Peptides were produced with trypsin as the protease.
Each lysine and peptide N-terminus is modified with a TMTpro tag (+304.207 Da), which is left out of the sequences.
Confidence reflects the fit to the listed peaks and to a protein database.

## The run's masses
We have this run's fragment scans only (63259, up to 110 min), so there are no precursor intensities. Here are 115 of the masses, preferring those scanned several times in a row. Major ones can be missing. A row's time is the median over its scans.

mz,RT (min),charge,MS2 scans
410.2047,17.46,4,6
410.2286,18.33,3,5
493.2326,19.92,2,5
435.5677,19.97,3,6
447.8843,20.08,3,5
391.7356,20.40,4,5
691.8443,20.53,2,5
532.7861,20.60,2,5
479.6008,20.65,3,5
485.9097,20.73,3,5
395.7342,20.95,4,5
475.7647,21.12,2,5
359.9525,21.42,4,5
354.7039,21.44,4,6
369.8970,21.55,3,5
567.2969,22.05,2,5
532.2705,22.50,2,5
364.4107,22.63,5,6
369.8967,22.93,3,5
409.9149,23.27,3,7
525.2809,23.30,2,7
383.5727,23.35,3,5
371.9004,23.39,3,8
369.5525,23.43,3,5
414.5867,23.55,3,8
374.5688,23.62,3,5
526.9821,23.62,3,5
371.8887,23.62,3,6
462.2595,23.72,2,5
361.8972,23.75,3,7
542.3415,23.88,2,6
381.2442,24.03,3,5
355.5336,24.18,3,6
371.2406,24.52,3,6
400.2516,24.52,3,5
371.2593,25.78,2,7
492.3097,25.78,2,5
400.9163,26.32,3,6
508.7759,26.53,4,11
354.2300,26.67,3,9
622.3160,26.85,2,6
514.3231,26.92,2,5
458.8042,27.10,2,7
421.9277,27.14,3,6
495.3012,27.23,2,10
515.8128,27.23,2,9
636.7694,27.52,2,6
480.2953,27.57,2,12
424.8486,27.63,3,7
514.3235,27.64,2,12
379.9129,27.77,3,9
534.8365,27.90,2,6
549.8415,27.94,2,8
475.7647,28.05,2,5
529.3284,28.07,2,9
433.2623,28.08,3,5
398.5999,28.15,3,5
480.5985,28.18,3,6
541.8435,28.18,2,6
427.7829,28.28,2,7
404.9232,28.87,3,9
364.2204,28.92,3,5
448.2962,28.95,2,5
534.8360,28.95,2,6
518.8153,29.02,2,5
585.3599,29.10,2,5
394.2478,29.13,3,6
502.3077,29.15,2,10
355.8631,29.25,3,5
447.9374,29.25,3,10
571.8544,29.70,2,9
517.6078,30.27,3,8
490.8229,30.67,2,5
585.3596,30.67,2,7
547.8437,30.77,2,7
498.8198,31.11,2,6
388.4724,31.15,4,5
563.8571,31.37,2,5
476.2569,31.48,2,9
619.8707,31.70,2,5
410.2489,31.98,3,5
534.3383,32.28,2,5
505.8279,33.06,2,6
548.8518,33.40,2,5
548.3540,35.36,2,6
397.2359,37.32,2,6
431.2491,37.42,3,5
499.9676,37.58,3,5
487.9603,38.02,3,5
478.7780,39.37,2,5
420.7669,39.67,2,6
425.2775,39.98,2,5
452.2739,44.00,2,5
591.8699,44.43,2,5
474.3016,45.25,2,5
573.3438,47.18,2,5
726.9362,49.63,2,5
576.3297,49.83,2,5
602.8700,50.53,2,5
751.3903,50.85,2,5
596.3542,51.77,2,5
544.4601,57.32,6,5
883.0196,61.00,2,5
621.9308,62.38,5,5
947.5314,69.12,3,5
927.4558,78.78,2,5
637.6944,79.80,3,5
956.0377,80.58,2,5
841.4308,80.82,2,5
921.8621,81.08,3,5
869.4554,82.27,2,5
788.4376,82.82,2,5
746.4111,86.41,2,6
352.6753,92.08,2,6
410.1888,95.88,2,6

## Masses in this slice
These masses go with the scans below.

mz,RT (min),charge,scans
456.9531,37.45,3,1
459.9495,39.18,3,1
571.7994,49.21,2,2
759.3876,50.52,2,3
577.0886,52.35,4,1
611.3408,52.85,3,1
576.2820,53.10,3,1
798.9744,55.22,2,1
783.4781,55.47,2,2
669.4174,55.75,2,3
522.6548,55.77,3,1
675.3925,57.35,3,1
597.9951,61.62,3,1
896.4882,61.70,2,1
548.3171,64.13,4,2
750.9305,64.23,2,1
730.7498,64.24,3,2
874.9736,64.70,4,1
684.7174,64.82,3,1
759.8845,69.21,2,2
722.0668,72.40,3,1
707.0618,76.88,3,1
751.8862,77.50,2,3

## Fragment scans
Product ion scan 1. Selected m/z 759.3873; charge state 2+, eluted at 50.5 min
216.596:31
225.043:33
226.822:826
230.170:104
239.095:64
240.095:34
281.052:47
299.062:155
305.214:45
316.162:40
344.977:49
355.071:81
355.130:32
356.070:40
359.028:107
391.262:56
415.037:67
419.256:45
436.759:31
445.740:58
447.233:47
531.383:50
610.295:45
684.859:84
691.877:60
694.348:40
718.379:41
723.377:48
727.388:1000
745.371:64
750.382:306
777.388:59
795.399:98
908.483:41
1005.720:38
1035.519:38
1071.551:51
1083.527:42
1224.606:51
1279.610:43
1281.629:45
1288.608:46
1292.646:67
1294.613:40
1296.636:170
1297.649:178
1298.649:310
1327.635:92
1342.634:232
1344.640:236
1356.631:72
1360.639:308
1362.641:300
Matched peaks: y4 = 447.233, y5 = 610.295, y6 = 723.377, b1 = 419.256, b3 = 694.348, b4 = 795.399, b5 = 908.483, b6 = 1071.551, y3-NH3 = 316.162, y9-CH4SO = 1035.519, b4-H2O = 777.388, a1 = 391.262, precursor-CH4SO++ = 727.388, precursor-H2O++ = 750.382, intact tag = 305.214
First choice: NM(+15.99)QTLYNTGR, probability 90%

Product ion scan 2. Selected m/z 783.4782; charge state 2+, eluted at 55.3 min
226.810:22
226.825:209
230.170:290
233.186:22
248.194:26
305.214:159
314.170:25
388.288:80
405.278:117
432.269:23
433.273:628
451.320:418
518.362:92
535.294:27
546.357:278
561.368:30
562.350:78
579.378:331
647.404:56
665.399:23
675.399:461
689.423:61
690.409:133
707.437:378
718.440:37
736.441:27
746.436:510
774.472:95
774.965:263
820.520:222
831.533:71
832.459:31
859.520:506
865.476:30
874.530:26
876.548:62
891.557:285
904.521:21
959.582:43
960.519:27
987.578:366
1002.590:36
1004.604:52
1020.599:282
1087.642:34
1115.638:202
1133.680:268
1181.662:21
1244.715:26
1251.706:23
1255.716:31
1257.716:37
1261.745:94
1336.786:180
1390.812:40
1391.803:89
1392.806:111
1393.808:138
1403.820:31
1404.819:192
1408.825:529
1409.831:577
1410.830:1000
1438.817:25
Matched peaks: y1 = 451.320, y2 = 579.378, y3 = 707.437, y4 = 820.520, y5 = 891.557, y6 = 1020.599, y7 = 1133.680, b1 = 433.273, b2 = 546.357, b3 = 675.399, b4 = 746.436, b5 = 859.520, b6 = 987.578, b7 = 1115.638, y2-H2O = 561.368, y2-NH3 = 562.350, y3-H2O = 689.423, y3-NH3 = 690.409, y5-NH3 = 874.530, y6-H2O = 1002.590, a1 = 405.278, a2 = 518.362, a3 = 647.404, a4 = 718.440, a6 = 959.582, a7 = 1087.642, precursor-H2O++ = 774.472, precursor-NH3++ = 774.965, internal IEA = 314.170, intact tag = 305.214
First choice: QIEALQQK, probability 99%

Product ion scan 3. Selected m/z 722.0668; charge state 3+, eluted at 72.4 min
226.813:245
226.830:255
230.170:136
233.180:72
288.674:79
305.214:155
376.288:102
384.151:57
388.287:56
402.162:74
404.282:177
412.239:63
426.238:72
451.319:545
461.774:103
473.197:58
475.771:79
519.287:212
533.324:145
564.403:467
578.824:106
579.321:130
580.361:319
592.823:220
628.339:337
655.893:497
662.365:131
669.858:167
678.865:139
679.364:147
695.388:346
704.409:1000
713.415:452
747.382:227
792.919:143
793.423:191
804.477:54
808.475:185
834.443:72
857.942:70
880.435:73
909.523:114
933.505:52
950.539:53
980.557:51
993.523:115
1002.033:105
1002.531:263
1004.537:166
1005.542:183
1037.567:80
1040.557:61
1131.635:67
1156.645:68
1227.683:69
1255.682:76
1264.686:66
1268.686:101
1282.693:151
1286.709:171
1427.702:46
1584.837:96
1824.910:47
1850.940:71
Matched peaks: y1 = 451.319, y2 = 580.361, y3 = 695.388, y4 = 808.475, y5 = 909.523, y6 = 980.557, b2++ = 288.674, b3 = 704.409, b4++ = 426.238, b5 = 950.539, b5++ = 475.771, b6 = 1037.567, b6++ = 519.287, b7++ = 592.823, b8 = 1255.682, b8++ = 628.339, b9++ = 678.865, b11 = 1584.837, b11++ = 792.919, b4-NH3 = 834.443, b5-NH3 = 933.505, b9-H2O++ = 669.858, a8 = 1227.683, intact tag = 305.214, b9++ 13C = 679.364, b11++ 13C = 793.423
First choice: RDQFVSFATLDEK, probability 99%

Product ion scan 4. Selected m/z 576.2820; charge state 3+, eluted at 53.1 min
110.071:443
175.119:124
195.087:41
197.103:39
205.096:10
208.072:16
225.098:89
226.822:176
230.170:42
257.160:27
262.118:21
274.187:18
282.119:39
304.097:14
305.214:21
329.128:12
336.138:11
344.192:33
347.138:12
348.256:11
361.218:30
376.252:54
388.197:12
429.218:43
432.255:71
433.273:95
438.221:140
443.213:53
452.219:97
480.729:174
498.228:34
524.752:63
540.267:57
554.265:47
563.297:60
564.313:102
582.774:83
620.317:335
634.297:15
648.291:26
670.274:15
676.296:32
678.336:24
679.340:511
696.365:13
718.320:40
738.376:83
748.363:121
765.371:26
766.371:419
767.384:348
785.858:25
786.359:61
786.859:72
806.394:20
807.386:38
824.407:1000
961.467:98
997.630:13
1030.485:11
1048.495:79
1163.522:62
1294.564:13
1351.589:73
Matched peaks: y1 = 175.119, y2 = 274.187, y3 = 361.218, y4 = 432.255, y5 = 563.297, y6 = 620.317, y7 = 767.384, y8 = 824.407, y9 = 961.467, y10 = 1048.495, y10++ = 524.752, y11 = 1163.522, y12 = 1294.564, y13 = 1351.589, y13++ = 676.296, b1 = 376.252, b2 = 433.273, b3 = 564.313, b4 = 679.340, b5 = 766.371, b6++ = 452.219, b7++ = 480.729, b8++ = 554.265, b9++ = 582.774, b10++ = 648.291, y2-NH3 = 257.160, y3-NH3 = 344.192, y8-H2O = 806.394, y8-NH3 = 807.386, y10-H2O = 1030.485, b5-H2O = 748.363, b6-H2O++ = 443.213, b12-H2O++ = 718.320, a1 = 348.256, a5 = 738.376, internal HG = 195.087, internal SH-CO = 197.103, internal GF = 205.096, internal SH = 225.098, internal GFG = 262.118, internal SHG = 282.119, internal GMD = 304.097, internal FGM = 336.138, internal GMAS = 347.138, immonium H = 110.071, intact tag = 305.214
First choice: AGMDSHGFGMASVR, probability 99%

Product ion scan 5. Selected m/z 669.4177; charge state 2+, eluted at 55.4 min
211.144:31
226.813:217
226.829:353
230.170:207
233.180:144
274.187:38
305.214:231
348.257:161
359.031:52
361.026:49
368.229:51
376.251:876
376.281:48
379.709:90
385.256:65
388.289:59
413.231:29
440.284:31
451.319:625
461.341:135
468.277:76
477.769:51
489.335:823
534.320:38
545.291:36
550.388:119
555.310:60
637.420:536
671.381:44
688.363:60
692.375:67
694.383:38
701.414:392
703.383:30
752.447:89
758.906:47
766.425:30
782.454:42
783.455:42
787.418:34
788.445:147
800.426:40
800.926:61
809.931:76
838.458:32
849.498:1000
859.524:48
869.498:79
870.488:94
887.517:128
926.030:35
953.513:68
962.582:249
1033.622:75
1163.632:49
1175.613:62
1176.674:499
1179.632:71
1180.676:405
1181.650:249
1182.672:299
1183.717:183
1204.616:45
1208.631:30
Matched peaks: y1 = 451.319, y2 = 550.388, y3 = 637.420, y4 = 752.447, y5 = 849.498, y6 = 962.582, b1 = 376.251, b2 = 489.335, b4 = 701.414, b5 = 788.445, b6 = 887.517, b6-H2O = 869.498, a1 = 348.257, a2 = 461.341, a6 = 859.524, internal LP = 211.144, intact tag = 305.214
First choice: ALPDSVK, probability 99%

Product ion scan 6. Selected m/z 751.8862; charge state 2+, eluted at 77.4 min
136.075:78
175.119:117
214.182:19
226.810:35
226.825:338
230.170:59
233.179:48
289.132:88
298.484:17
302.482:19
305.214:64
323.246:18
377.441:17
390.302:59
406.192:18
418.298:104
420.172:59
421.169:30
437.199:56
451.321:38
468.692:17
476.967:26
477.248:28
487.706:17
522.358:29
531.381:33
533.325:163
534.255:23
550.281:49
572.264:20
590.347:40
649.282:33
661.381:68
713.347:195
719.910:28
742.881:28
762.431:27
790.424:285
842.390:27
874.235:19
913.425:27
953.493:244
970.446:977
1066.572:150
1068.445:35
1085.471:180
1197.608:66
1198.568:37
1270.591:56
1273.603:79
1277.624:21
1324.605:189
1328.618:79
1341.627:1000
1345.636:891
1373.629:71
Matched peaks: y1 = 175.119, y3 = 437.199, y4 = 550.281, y5 = 713.347, y6 = 842.390, y7 = 913.425, y8 = 970.446, y9 = 1085.471, b1 = 418.298, b2 = 533.325, b3 = 590.347, b4 = 661.381, b5 = 790.424, b6 = 953.493, b7 = 1066.572, b8 = 1197.608, y2-NH3 = 289.132, y3-NH3 = 420.172, y9-NH3 = 1068.445, a1 = 390.302, a5 = 762.431, precursor-H2O++ = 742.881, internal GAEY = 421.169, immonium Y = 136.075, intact tag = 305.214
First choice: LDGAEYLMMR, probability 99%

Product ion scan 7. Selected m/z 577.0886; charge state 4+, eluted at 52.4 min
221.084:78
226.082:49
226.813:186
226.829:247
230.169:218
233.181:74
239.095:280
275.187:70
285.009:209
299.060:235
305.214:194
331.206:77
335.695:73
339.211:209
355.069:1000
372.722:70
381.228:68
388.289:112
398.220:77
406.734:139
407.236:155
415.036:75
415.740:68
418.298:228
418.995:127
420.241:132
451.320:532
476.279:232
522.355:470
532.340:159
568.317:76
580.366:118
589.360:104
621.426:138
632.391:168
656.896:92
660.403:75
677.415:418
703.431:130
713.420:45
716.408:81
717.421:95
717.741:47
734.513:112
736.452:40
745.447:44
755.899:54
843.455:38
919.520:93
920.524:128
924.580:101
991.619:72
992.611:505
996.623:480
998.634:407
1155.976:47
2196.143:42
Matched peaks: y1 = 451.320, y2 = 522.355, y3 = 621.426, b2 = 476.279, b3 = 589.360, b4 = 717.421, b6++ = 656.896, intact tag = 305.214
First choice: GNLQYKENEVAK, probability 99%

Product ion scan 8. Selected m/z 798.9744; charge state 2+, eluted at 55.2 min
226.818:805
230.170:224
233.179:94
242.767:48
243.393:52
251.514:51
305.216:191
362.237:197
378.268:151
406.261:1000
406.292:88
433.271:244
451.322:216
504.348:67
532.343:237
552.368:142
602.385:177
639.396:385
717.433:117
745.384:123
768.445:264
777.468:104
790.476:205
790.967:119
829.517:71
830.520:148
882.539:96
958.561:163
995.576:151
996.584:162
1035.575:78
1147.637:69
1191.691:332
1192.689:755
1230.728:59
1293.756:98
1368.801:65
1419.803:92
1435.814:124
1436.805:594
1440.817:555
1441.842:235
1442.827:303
Matched peaks: y1 = 451.322, y2 = 552.368, y3 = 639.396, y4 = 768.445, y6 = 995.576, y8 = 1191.691, b1 = 406.261, b3 = 602.385, b5 = 829.517, b6 = 958.561, a1 = 378.268, precursor-NH3++ = 790.476, intact tag = 305.216, y6 13C = 996.584
First choice: TPVNLESTK, probability 99%

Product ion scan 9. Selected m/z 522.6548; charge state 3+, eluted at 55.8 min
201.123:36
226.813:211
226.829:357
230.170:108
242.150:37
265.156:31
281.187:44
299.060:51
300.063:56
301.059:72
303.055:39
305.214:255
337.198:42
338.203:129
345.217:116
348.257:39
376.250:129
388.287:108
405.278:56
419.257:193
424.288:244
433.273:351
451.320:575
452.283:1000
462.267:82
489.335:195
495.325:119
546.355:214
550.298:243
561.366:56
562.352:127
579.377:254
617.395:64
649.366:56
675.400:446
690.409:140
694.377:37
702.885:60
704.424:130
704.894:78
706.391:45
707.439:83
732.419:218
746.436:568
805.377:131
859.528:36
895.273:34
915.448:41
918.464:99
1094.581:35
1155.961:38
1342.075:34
The same neutral mass as scan 2, at another charge and at about the same time. The peaks in common include scan 2's b1, b2, b3, b4, b5, y1, y2 and y3.
Matched peaks: y1 = 451.320, y2 = 579.377, y3 = 707.439, b1 = 433.273, b2 = 546.355, b3 = 675.400, b4 = 746.436, b5 = 859.528, y2-H2O = 561.366, y2-NH3 = 562.352, y3-NH3 = 690.409, a1 = 405.278, intact tag = 305.214
First choice: QIEALQQK, probability 99%

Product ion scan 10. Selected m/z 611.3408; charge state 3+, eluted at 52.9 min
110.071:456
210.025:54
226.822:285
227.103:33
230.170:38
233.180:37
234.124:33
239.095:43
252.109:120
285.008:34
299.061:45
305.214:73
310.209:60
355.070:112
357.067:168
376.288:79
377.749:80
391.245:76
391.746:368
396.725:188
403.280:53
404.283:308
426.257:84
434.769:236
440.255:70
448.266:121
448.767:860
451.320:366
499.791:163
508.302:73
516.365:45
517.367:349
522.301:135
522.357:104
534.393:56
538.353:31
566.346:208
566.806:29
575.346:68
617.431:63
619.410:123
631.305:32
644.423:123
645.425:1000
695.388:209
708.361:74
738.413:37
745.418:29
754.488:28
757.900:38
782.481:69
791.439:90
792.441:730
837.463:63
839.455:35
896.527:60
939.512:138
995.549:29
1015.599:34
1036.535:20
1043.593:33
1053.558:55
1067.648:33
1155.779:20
Matched peaks: none
First choice: unassigned

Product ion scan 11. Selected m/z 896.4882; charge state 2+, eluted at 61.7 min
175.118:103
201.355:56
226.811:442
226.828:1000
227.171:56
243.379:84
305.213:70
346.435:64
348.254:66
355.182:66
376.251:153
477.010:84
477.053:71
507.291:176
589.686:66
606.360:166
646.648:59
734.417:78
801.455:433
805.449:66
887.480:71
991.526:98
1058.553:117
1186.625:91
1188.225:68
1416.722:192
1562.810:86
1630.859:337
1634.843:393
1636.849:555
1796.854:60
Matched peaks: y1 = 175.118, y7 = 801.455, y10 = 1058.553, y11 = 1186.625, y13 = 1416.722, b1 = 376.251, b2 = 507.291, b3 = 606.360, b4 = 734.417, b5 = 805.449, b7 = 991.526, a1 = 348.254, precursor-H2O++ = 887.480, intact tag = 305.213
First choice: AMVQAADLGTNIQR, probability 99%

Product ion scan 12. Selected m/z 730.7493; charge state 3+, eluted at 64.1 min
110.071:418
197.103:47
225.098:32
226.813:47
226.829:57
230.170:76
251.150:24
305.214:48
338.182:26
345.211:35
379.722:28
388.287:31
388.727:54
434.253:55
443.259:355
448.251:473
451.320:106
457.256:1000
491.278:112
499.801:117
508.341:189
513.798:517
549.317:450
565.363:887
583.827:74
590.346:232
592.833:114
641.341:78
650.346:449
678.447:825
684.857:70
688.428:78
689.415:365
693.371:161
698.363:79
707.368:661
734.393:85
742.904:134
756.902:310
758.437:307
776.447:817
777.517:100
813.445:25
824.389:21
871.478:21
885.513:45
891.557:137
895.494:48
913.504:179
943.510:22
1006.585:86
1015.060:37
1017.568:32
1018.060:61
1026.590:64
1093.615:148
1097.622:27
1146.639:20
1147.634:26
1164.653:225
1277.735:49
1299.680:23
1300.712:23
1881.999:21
Matched peaks: y1 = 451.320, y2 = 508.341, y3 = 565.363, y4 = 678.447, y5 = 777.517, y6 = 891.557, y7 = 1006.585, y8 = 1093.615, y9 = 1164.653, y10 = 1277.735, b2 = 491.278, b3 = 590.346, b4 = 689.415, b5 = 776.447, b6 = 913.504, b6++ = 457.256, b7 = 1026.590, b7++ = 513.798, b8 = 1097.622, b8++ = 549.317, b9++ = 592.833, b10 = 1299.680, b10++ = 650.346, b11++ = 707.368, b12++ = 756.902, b13++ = 813.445, y9-H2O = 1146.639, y9-NH3 = 1147.634, y12-NH3++ = 742.904, b5-H2O = 758.437, b6-H2O = 895.494, b6-H2O++ = 448.251, b9-H2O++ = 583.827, b10-H2O++ = 641.341, b11-H2O++ = 698.363, a6 = 885.513, internal SH-CO = 197.103, internal SH = 225.098, internal HI = 251.150, internal SHI = 338.182, immonium H = 110.071, intact tag = 305.214
First choice: GEVVSHIASDNVLGGK, probability 99%

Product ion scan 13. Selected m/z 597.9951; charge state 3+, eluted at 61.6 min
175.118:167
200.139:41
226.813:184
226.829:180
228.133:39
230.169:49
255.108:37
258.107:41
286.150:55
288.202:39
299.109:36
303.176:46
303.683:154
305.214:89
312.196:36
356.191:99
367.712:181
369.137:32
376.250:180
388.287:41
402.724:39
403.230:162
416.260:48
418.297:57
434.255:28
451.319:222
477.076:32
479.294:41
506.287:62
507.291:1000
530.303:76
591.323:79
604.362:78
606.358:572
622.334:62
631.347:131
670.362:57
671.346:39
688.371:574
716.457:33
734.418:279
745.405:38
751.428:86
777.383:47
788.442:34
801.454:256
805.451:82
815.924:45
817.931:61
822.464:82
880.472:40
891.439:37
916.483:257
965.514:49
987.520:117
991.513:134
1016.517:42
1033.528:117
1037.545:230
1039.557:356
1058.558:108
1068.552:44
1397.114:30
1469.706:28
The same neutral mass as scan 11, in a different charge state and at about the same time. The peaks in common include that scan's b2, b3, b4, b5, b7, y1, y7 and y10.
Matched peaks: y1 = 175.118, y2 = 303.176, y3 = 416.260, y4 = 530.303, y5 = 631.347, y6 = 688.371, y7 = 801.454, y8 = 916.483, y9 = 987.520, y10 = 1058.558, b1 = 376.250, b2 = 507.291, b3 = 606.358, b4 = 734.418, b5 = 805.451, b7 = 991.513, y2-NH3 = 286.150, y6-H2O = 670.362, y6-NH3 = 671.346, a2 = 479.294, internal VQ-CO = 200.139, internal VQ = 228.133, internal AAD = 258.107, internal NIQ = 356.191, intact tag = 305.214
First choice: AMVQAADLGTNIQR, probability 99%

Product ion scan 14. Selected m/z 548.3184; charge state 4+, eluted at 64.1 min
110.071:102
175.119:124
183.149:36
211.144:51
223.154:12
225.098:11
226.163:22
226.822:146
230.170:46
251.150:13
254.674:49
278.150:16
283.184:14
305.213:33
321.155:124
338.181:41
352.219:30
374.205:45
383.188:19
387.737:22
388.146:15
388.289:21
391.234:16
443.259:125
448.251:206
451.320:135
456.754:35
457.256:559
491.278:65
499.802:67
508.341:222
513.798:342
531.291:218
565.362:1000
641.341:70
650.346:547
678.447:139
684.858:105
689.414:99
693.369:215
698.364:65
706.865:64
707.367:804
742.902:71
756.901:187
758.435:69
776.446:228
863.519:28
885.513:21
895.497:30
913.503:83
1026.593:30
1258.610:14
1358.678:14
Same neutral mass as scan 12, in a different charge state and at about the same time. Shared peaks include that scan's b7++, b10++, b11++, b12++, y1, y2, y3 and y4.
Matched peaks: y1 = 451.320, y1++ = 226.163, y2 = 508.341, y2++ = 254.674, y3 = 565.362, y3++ = 283.184, y4 = 678.447, b2 = 491.278, b4 = 689.414, b5 = 776.446, b6 = 913.503, b6++ = 457.256, b7 = 1026.593, b7++ = 513.798, b10++ = 650.346, b11++ = 707.367, b12++ = 756.901, y12-NH3++ = 742.902, b5-H2O = 758.435, b6-H2O = 895.497, b6-H2O++ = 448.251, b10-H2O++ = 641.341, b11-H2O++ = 698.364, a6 = 885.513, internal HI-CO = 223.154, internal SH = 225.098, internal HI = 251.150, internal SHI = 338.181, internal ASDN = 388.146, immonium H = 110.071, intact tag = 305.213
First choice: GEVVSHIASDNVLGGK, probability 90%

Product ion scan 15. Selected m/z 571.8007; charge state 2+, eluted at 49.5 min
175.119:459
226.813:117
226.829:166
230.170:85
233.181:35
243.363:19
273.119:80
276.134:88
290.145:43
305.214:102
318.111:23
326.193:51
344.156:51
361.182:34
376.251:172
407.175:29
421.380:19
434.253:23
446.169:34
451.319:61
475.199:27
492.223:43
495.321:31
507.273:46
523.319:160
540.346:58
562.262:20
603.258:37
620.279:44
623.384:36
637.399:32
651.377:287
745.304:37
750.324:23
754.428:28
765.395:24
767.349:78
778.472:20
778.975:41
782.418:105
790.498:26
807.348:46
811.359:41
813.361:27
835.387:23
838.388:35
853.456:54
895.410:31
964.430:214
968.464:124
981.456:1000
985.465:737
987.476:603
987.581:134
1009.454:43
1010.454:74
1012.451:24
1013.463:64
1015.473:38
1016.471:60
Matched peaks: y1 = 175.119, y2 = 290.145, y3 = 361.182, y4 = 492.223, y5 = 620.279, y6 = 767.349, b1 = 376.251, b2 = 523.319, b3 = 651.377, b4 = 782.418, b5 = 853.456, y2-NH3 = 273.119, y3-NH3 = 344.156, y4-NH3 = 475.199, y5-NH3 = 603.258, y6-NH3 = 750.324, b4-NH3 = 765.395, a2 = 495.321, a3 = 623.384, internal MAD = 318.111, internal FQM = 407.175, internal QMAD = 446.169, intact tag = 305.214
First choice: AFQMADR, probability 99%

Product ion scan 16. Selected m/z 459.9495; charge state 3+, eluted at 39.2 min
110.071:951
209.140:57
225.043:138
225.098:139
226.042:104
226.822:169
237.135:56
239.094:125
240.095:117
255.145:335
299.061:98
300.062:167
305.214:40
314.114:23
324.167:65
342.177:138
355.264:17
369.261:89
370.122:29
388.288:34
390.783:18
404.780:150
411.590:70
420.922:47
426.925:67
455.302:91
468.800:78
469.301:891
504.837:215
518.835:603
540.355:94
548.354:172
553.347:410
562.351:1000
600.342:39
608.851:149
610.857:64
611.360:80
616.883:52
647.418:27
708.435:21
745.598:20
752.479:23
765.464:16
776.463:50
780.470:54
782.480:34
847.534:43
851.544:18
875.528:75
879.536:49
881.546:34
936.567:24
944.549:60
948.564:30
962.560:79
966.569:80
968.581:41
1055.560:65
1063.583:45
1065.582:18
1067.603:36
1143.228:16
Matched peaks: y2 = 255.145, y3 = 342.177, b1++ = 369.261, b2++ = 404.780, b3++ = 469.301, b4++ = 518.835, b5++ = 562.351, y2-H2O = 237.135, y3-H2O = 324.167, b5-H2O++ = 553.347, internal SH = 225.098, immonium H = 110.071, intact tag = 305.214
First choice: KAEVSHV, probability 95%

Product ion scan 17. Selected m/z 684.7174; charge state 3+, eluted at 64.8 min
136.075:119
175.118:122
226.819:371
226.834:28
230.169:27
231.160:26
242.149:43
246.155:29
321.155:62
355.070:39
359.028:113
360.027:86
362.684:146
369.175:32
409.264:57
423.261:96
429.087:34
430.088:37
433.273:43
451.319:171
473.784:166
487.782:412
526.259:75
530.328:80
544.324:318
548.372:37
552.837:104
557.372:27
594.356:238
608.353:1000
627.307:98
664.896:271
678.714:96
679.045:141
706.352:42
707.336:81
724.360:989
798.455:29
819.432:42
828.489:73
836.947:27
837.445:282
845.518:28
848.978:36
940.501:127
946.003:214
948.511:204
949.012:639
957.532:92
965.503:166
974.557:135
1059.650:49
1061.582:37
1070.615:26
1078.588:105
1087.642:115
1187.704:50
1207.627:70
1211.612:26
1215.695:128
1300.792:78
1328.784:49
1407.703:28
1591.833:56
Matched peaks: y1 = 175.118, y4 = 526.259, y5 = 627.307, y6 = 724.360, y6++ = 362.684, y7 = 837.445, y8 = 965.503, y9 = 1078.588, y10 = 1207.627, y12 = 1407.703, y14 = 1591.833, b1++ = 231.160, b5 = 845.518, b5++ = 423.261, b6 = 974.557, b6++ = 487.782, b7 = 1087.642, b7++ = 544.324, b8 = 1215.695, b8++ = 608.353, b9 = 1328.784, b9++ = 664.896, y2-NH3 = 321.155, y6-H2O = 706.352, y6-NH3 = 707.336, y7-H2O = 819.432, b2-NH3 = 557.372, b5-NH3 = 828.489, b6-NH3 = 957.532, b7-NH3 = 1070.615, b12-H2O++ = 798.455, b13-H2O++ = 848.978, a7 = 1059.650, a8 = 1187.704, a9 = 1300.792, precursor-H2O+++ = 678.714, precursor-NH3+++ = 679.045, internal LQ = 242.149, immonium Y = 136.075
First choice: RLAAEELQLPTSTYR, probability 99%

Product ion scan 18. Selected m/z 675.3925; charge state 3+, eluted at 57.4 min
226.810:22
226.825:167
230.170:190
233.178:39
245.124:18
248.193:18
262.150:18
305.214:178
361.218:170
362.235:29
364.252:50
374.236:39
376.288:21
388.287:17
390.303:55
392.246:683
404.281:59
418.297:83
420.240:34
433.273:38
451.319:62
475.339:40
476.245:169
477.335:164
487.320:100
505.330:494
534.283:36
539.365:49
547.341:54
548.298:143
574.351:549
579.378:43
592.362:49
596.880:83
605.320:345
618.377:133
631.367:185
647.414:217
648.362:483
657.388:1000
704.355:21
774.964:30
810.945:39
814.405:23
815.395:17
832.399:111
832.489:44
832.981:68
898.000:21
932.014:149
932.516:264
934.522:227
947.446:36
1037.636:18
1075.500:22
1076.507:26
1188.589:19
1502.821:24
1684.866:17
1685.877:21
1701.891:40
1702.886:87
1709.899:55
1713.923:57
Matched peaks: y2 = 262.150, y3 = 361.218, y4 = 476.245, y6 = 704.355, y8 = 947.446, y9 = 1075.500, y10 = 1188.589, y11++ = 810.945, b1 = 404.281, b3++ = 475.339, b4++ = 539.365, b5++ = 596.880, b8++ = 774.964, y2-NH3 = 245.124, y7-H2O = 814.405, y7-NH3 = 815.395, a1 = 376.288, intact tag = 305.214, y9 13C = 1076.507
First choice: VKLQDQIDDVSR, probability 90%

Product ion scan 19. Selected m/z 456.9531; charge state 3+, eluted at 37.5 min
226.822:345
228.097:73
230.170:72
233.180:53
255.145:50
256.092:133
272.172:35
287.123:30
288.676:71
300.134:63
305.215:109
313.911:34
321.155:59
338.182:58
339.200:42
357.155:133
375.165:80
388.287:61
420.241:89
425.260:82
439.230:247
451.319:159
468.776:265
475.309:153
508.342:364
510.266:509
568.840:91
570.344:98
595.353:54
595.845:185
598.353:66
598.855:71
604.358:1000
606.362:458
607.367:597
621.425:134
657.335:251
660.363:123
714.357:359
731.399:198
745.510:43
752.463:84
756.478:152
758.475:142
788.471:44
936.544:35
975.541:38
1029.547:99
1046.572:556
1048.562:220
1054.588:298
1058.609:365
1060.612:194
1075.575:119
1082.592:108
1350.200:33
Matched peaks: y1 = 451.319, y2 = 508.342, y3 = 621.425, y6++ = 475.309, b1 = 420.241, b2++ = 288.676, b3++ = 339.200, b3-NH3 = 660.363, b4-NH3 = 731.399, intact tag = 305.215
First choice: DRTAIGK, probability 90%

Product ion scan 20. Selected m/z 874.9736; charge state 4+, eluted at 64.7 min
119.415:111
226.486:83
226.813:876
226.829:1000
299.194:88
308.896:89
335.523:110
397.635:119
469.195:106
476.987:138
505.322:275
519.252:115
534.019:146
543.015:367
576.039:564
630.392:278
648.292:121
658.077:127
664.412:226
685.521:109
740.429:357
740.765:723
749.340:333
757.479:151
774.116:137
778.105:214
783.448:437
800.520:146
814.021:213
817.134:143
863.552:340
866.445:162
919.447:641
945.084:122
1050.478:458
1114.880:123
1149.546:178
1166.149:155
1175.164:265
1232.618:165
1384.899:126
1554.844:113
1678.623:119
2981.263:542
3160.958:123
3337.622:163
Matched peaks: y4 = 519.252, y5 = 648.292, y6 = 749.340, y8 = 919.447, y9 = 1050.478, y10 = 1149.546, b5++ = 757.479, b5+++ = 505.322, b6++ = 814.021, b6+++ = 543.015, b7++ = 863.552, b7+++ = 576.039, b8++ = 945.084, b8+++ = 630.392, b11+++ = 740.429, b12+++ = 783.448, b12-NH3++ = 1166.149, b11+++ 13C = 740.765
First choice: KKTENIVYTNDEVMGLTEESQR, probability 99%

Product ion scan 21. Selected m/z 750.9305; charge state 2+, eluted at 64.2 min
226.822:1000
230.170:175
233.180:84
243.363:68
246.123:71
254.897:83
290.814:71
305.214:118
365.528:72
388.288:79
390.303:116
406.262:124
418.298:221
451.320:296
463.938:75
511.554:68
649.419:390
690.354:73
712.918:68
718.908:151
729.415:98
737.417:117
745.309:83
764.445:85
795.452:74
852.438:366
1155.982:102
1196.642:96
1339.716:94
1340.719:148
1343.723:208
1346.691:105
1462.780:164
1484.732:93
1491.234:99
Matched peaks: y1 = 451.320, y3 = 649.419, y4 = 764.445, b1 = 418.298, b4 = 737.417, b5 = 852.438, a1 = 390.303, intact tag = 305.214
First choice: LGFDDPTK, probability 65%

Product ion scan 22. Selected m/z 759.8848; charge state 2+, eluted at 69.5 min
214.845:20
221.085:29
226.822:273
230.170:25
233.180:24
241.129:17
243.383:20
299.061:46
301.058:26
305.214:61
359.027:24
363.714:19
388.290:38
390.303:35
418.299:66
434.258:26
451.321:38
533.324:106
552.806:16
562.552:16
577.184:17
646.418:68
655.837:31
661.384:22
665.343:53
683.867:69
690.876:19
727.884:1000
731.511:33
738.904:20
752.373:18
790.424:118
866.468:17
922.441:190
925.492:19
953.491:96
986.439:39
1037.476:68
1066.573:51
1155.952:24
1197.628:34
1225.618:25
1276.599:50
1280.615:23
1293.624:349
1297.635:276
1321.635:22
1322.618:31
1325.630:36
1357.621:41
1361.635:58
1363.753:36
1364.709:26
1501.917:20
Relative to scan 6, the neutral mass is about 16.00 Da heavier. Shared peaks include scan 6's b1, b2, b4, b5, b6 and b7. Shifted by that mass: scan 6's y8 to 986.439.
Matched peaks: y8 = 986.439, b1 = 418.299, b2 = 533.324, b4 = 661.384, b5 = 790.424, b6 = 953.491, b7 = 1066.573, y5-CH4SO = 665.343, y8-CH4SO = 922.441, y9-CH4SO = 1037.476, a1 = 390.303, a6 = 925.492, precursor-CH4SO++ = 727.884, intact tag = 305.214
First choice: LDGAEYLMM(+15.99)R, probability 70%; alternatively LDGAEYLM(+15.99)MR, probability 20%

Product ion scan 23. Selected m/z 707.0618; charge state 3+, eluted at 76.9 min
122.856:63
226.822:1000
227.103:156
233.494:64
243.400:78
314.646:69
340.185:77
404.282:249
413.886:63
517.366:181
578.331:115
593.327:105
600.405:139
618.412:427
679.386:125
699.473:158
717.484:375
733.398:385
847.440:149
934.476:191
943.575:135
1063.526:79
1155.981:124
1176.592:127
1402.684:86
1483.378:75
Matched peaks: y6 = 733.398, y7 = 847.440, y8 = 934.476, y9 = 1063.526, y10 = 1176.592, y12 = 1402.684, b1 = 404.282, b2 = 517.366, b3 = 618.412, b4 = 717.484, b6 = 943.575, b3-H2O = 600.405, b4-H2O = 699.473, internal PE = 227.103, internal PEL = 340.185
First choice: VLTVPELESNPQYVAR, probability 99%

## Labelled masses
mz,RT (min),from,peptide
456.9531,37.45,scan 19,DRTAIGK
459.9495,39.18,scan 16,KAEVSHV
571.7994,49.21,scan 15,AFQMADR
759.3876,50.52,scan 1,NM(+15.99)QTLYNTGR
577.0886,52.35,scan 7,GNLQYKENEVAK
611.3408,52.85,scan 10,unknown
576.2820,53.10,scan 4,AGMDSHGFGMASVR
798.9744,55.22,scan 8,TPVNLESTK
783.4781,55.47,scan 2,QIEALQQK
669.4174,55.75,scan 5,ALPDSVK
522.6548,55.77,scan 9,QIEALQQK
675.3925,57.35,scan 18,VKLQDQIDDVSR
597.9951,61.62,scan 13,AMVQAADLGTNIQR
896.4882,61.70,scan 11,AMVQAADLGTNIQR
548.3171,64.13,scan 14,GEVVSHIASDNVLGGK
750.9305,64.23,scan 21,LGFDDPTK (uncertain)
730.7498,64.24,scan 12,GEVVSHIASDNVLGGK
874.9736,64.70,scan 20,KKTENIVYTNDEVMGLTEESQR
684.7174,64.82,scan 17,RLAAEELQLPTSTYR
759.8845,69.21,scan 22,LDGAEYLMM(+15.99)R (site uncertain)
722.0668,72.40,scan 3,RDQFVSFATLDEK
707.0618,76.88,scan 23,VLTVPELESNPQYVAR
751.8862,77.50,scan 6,LDGAEYLMMR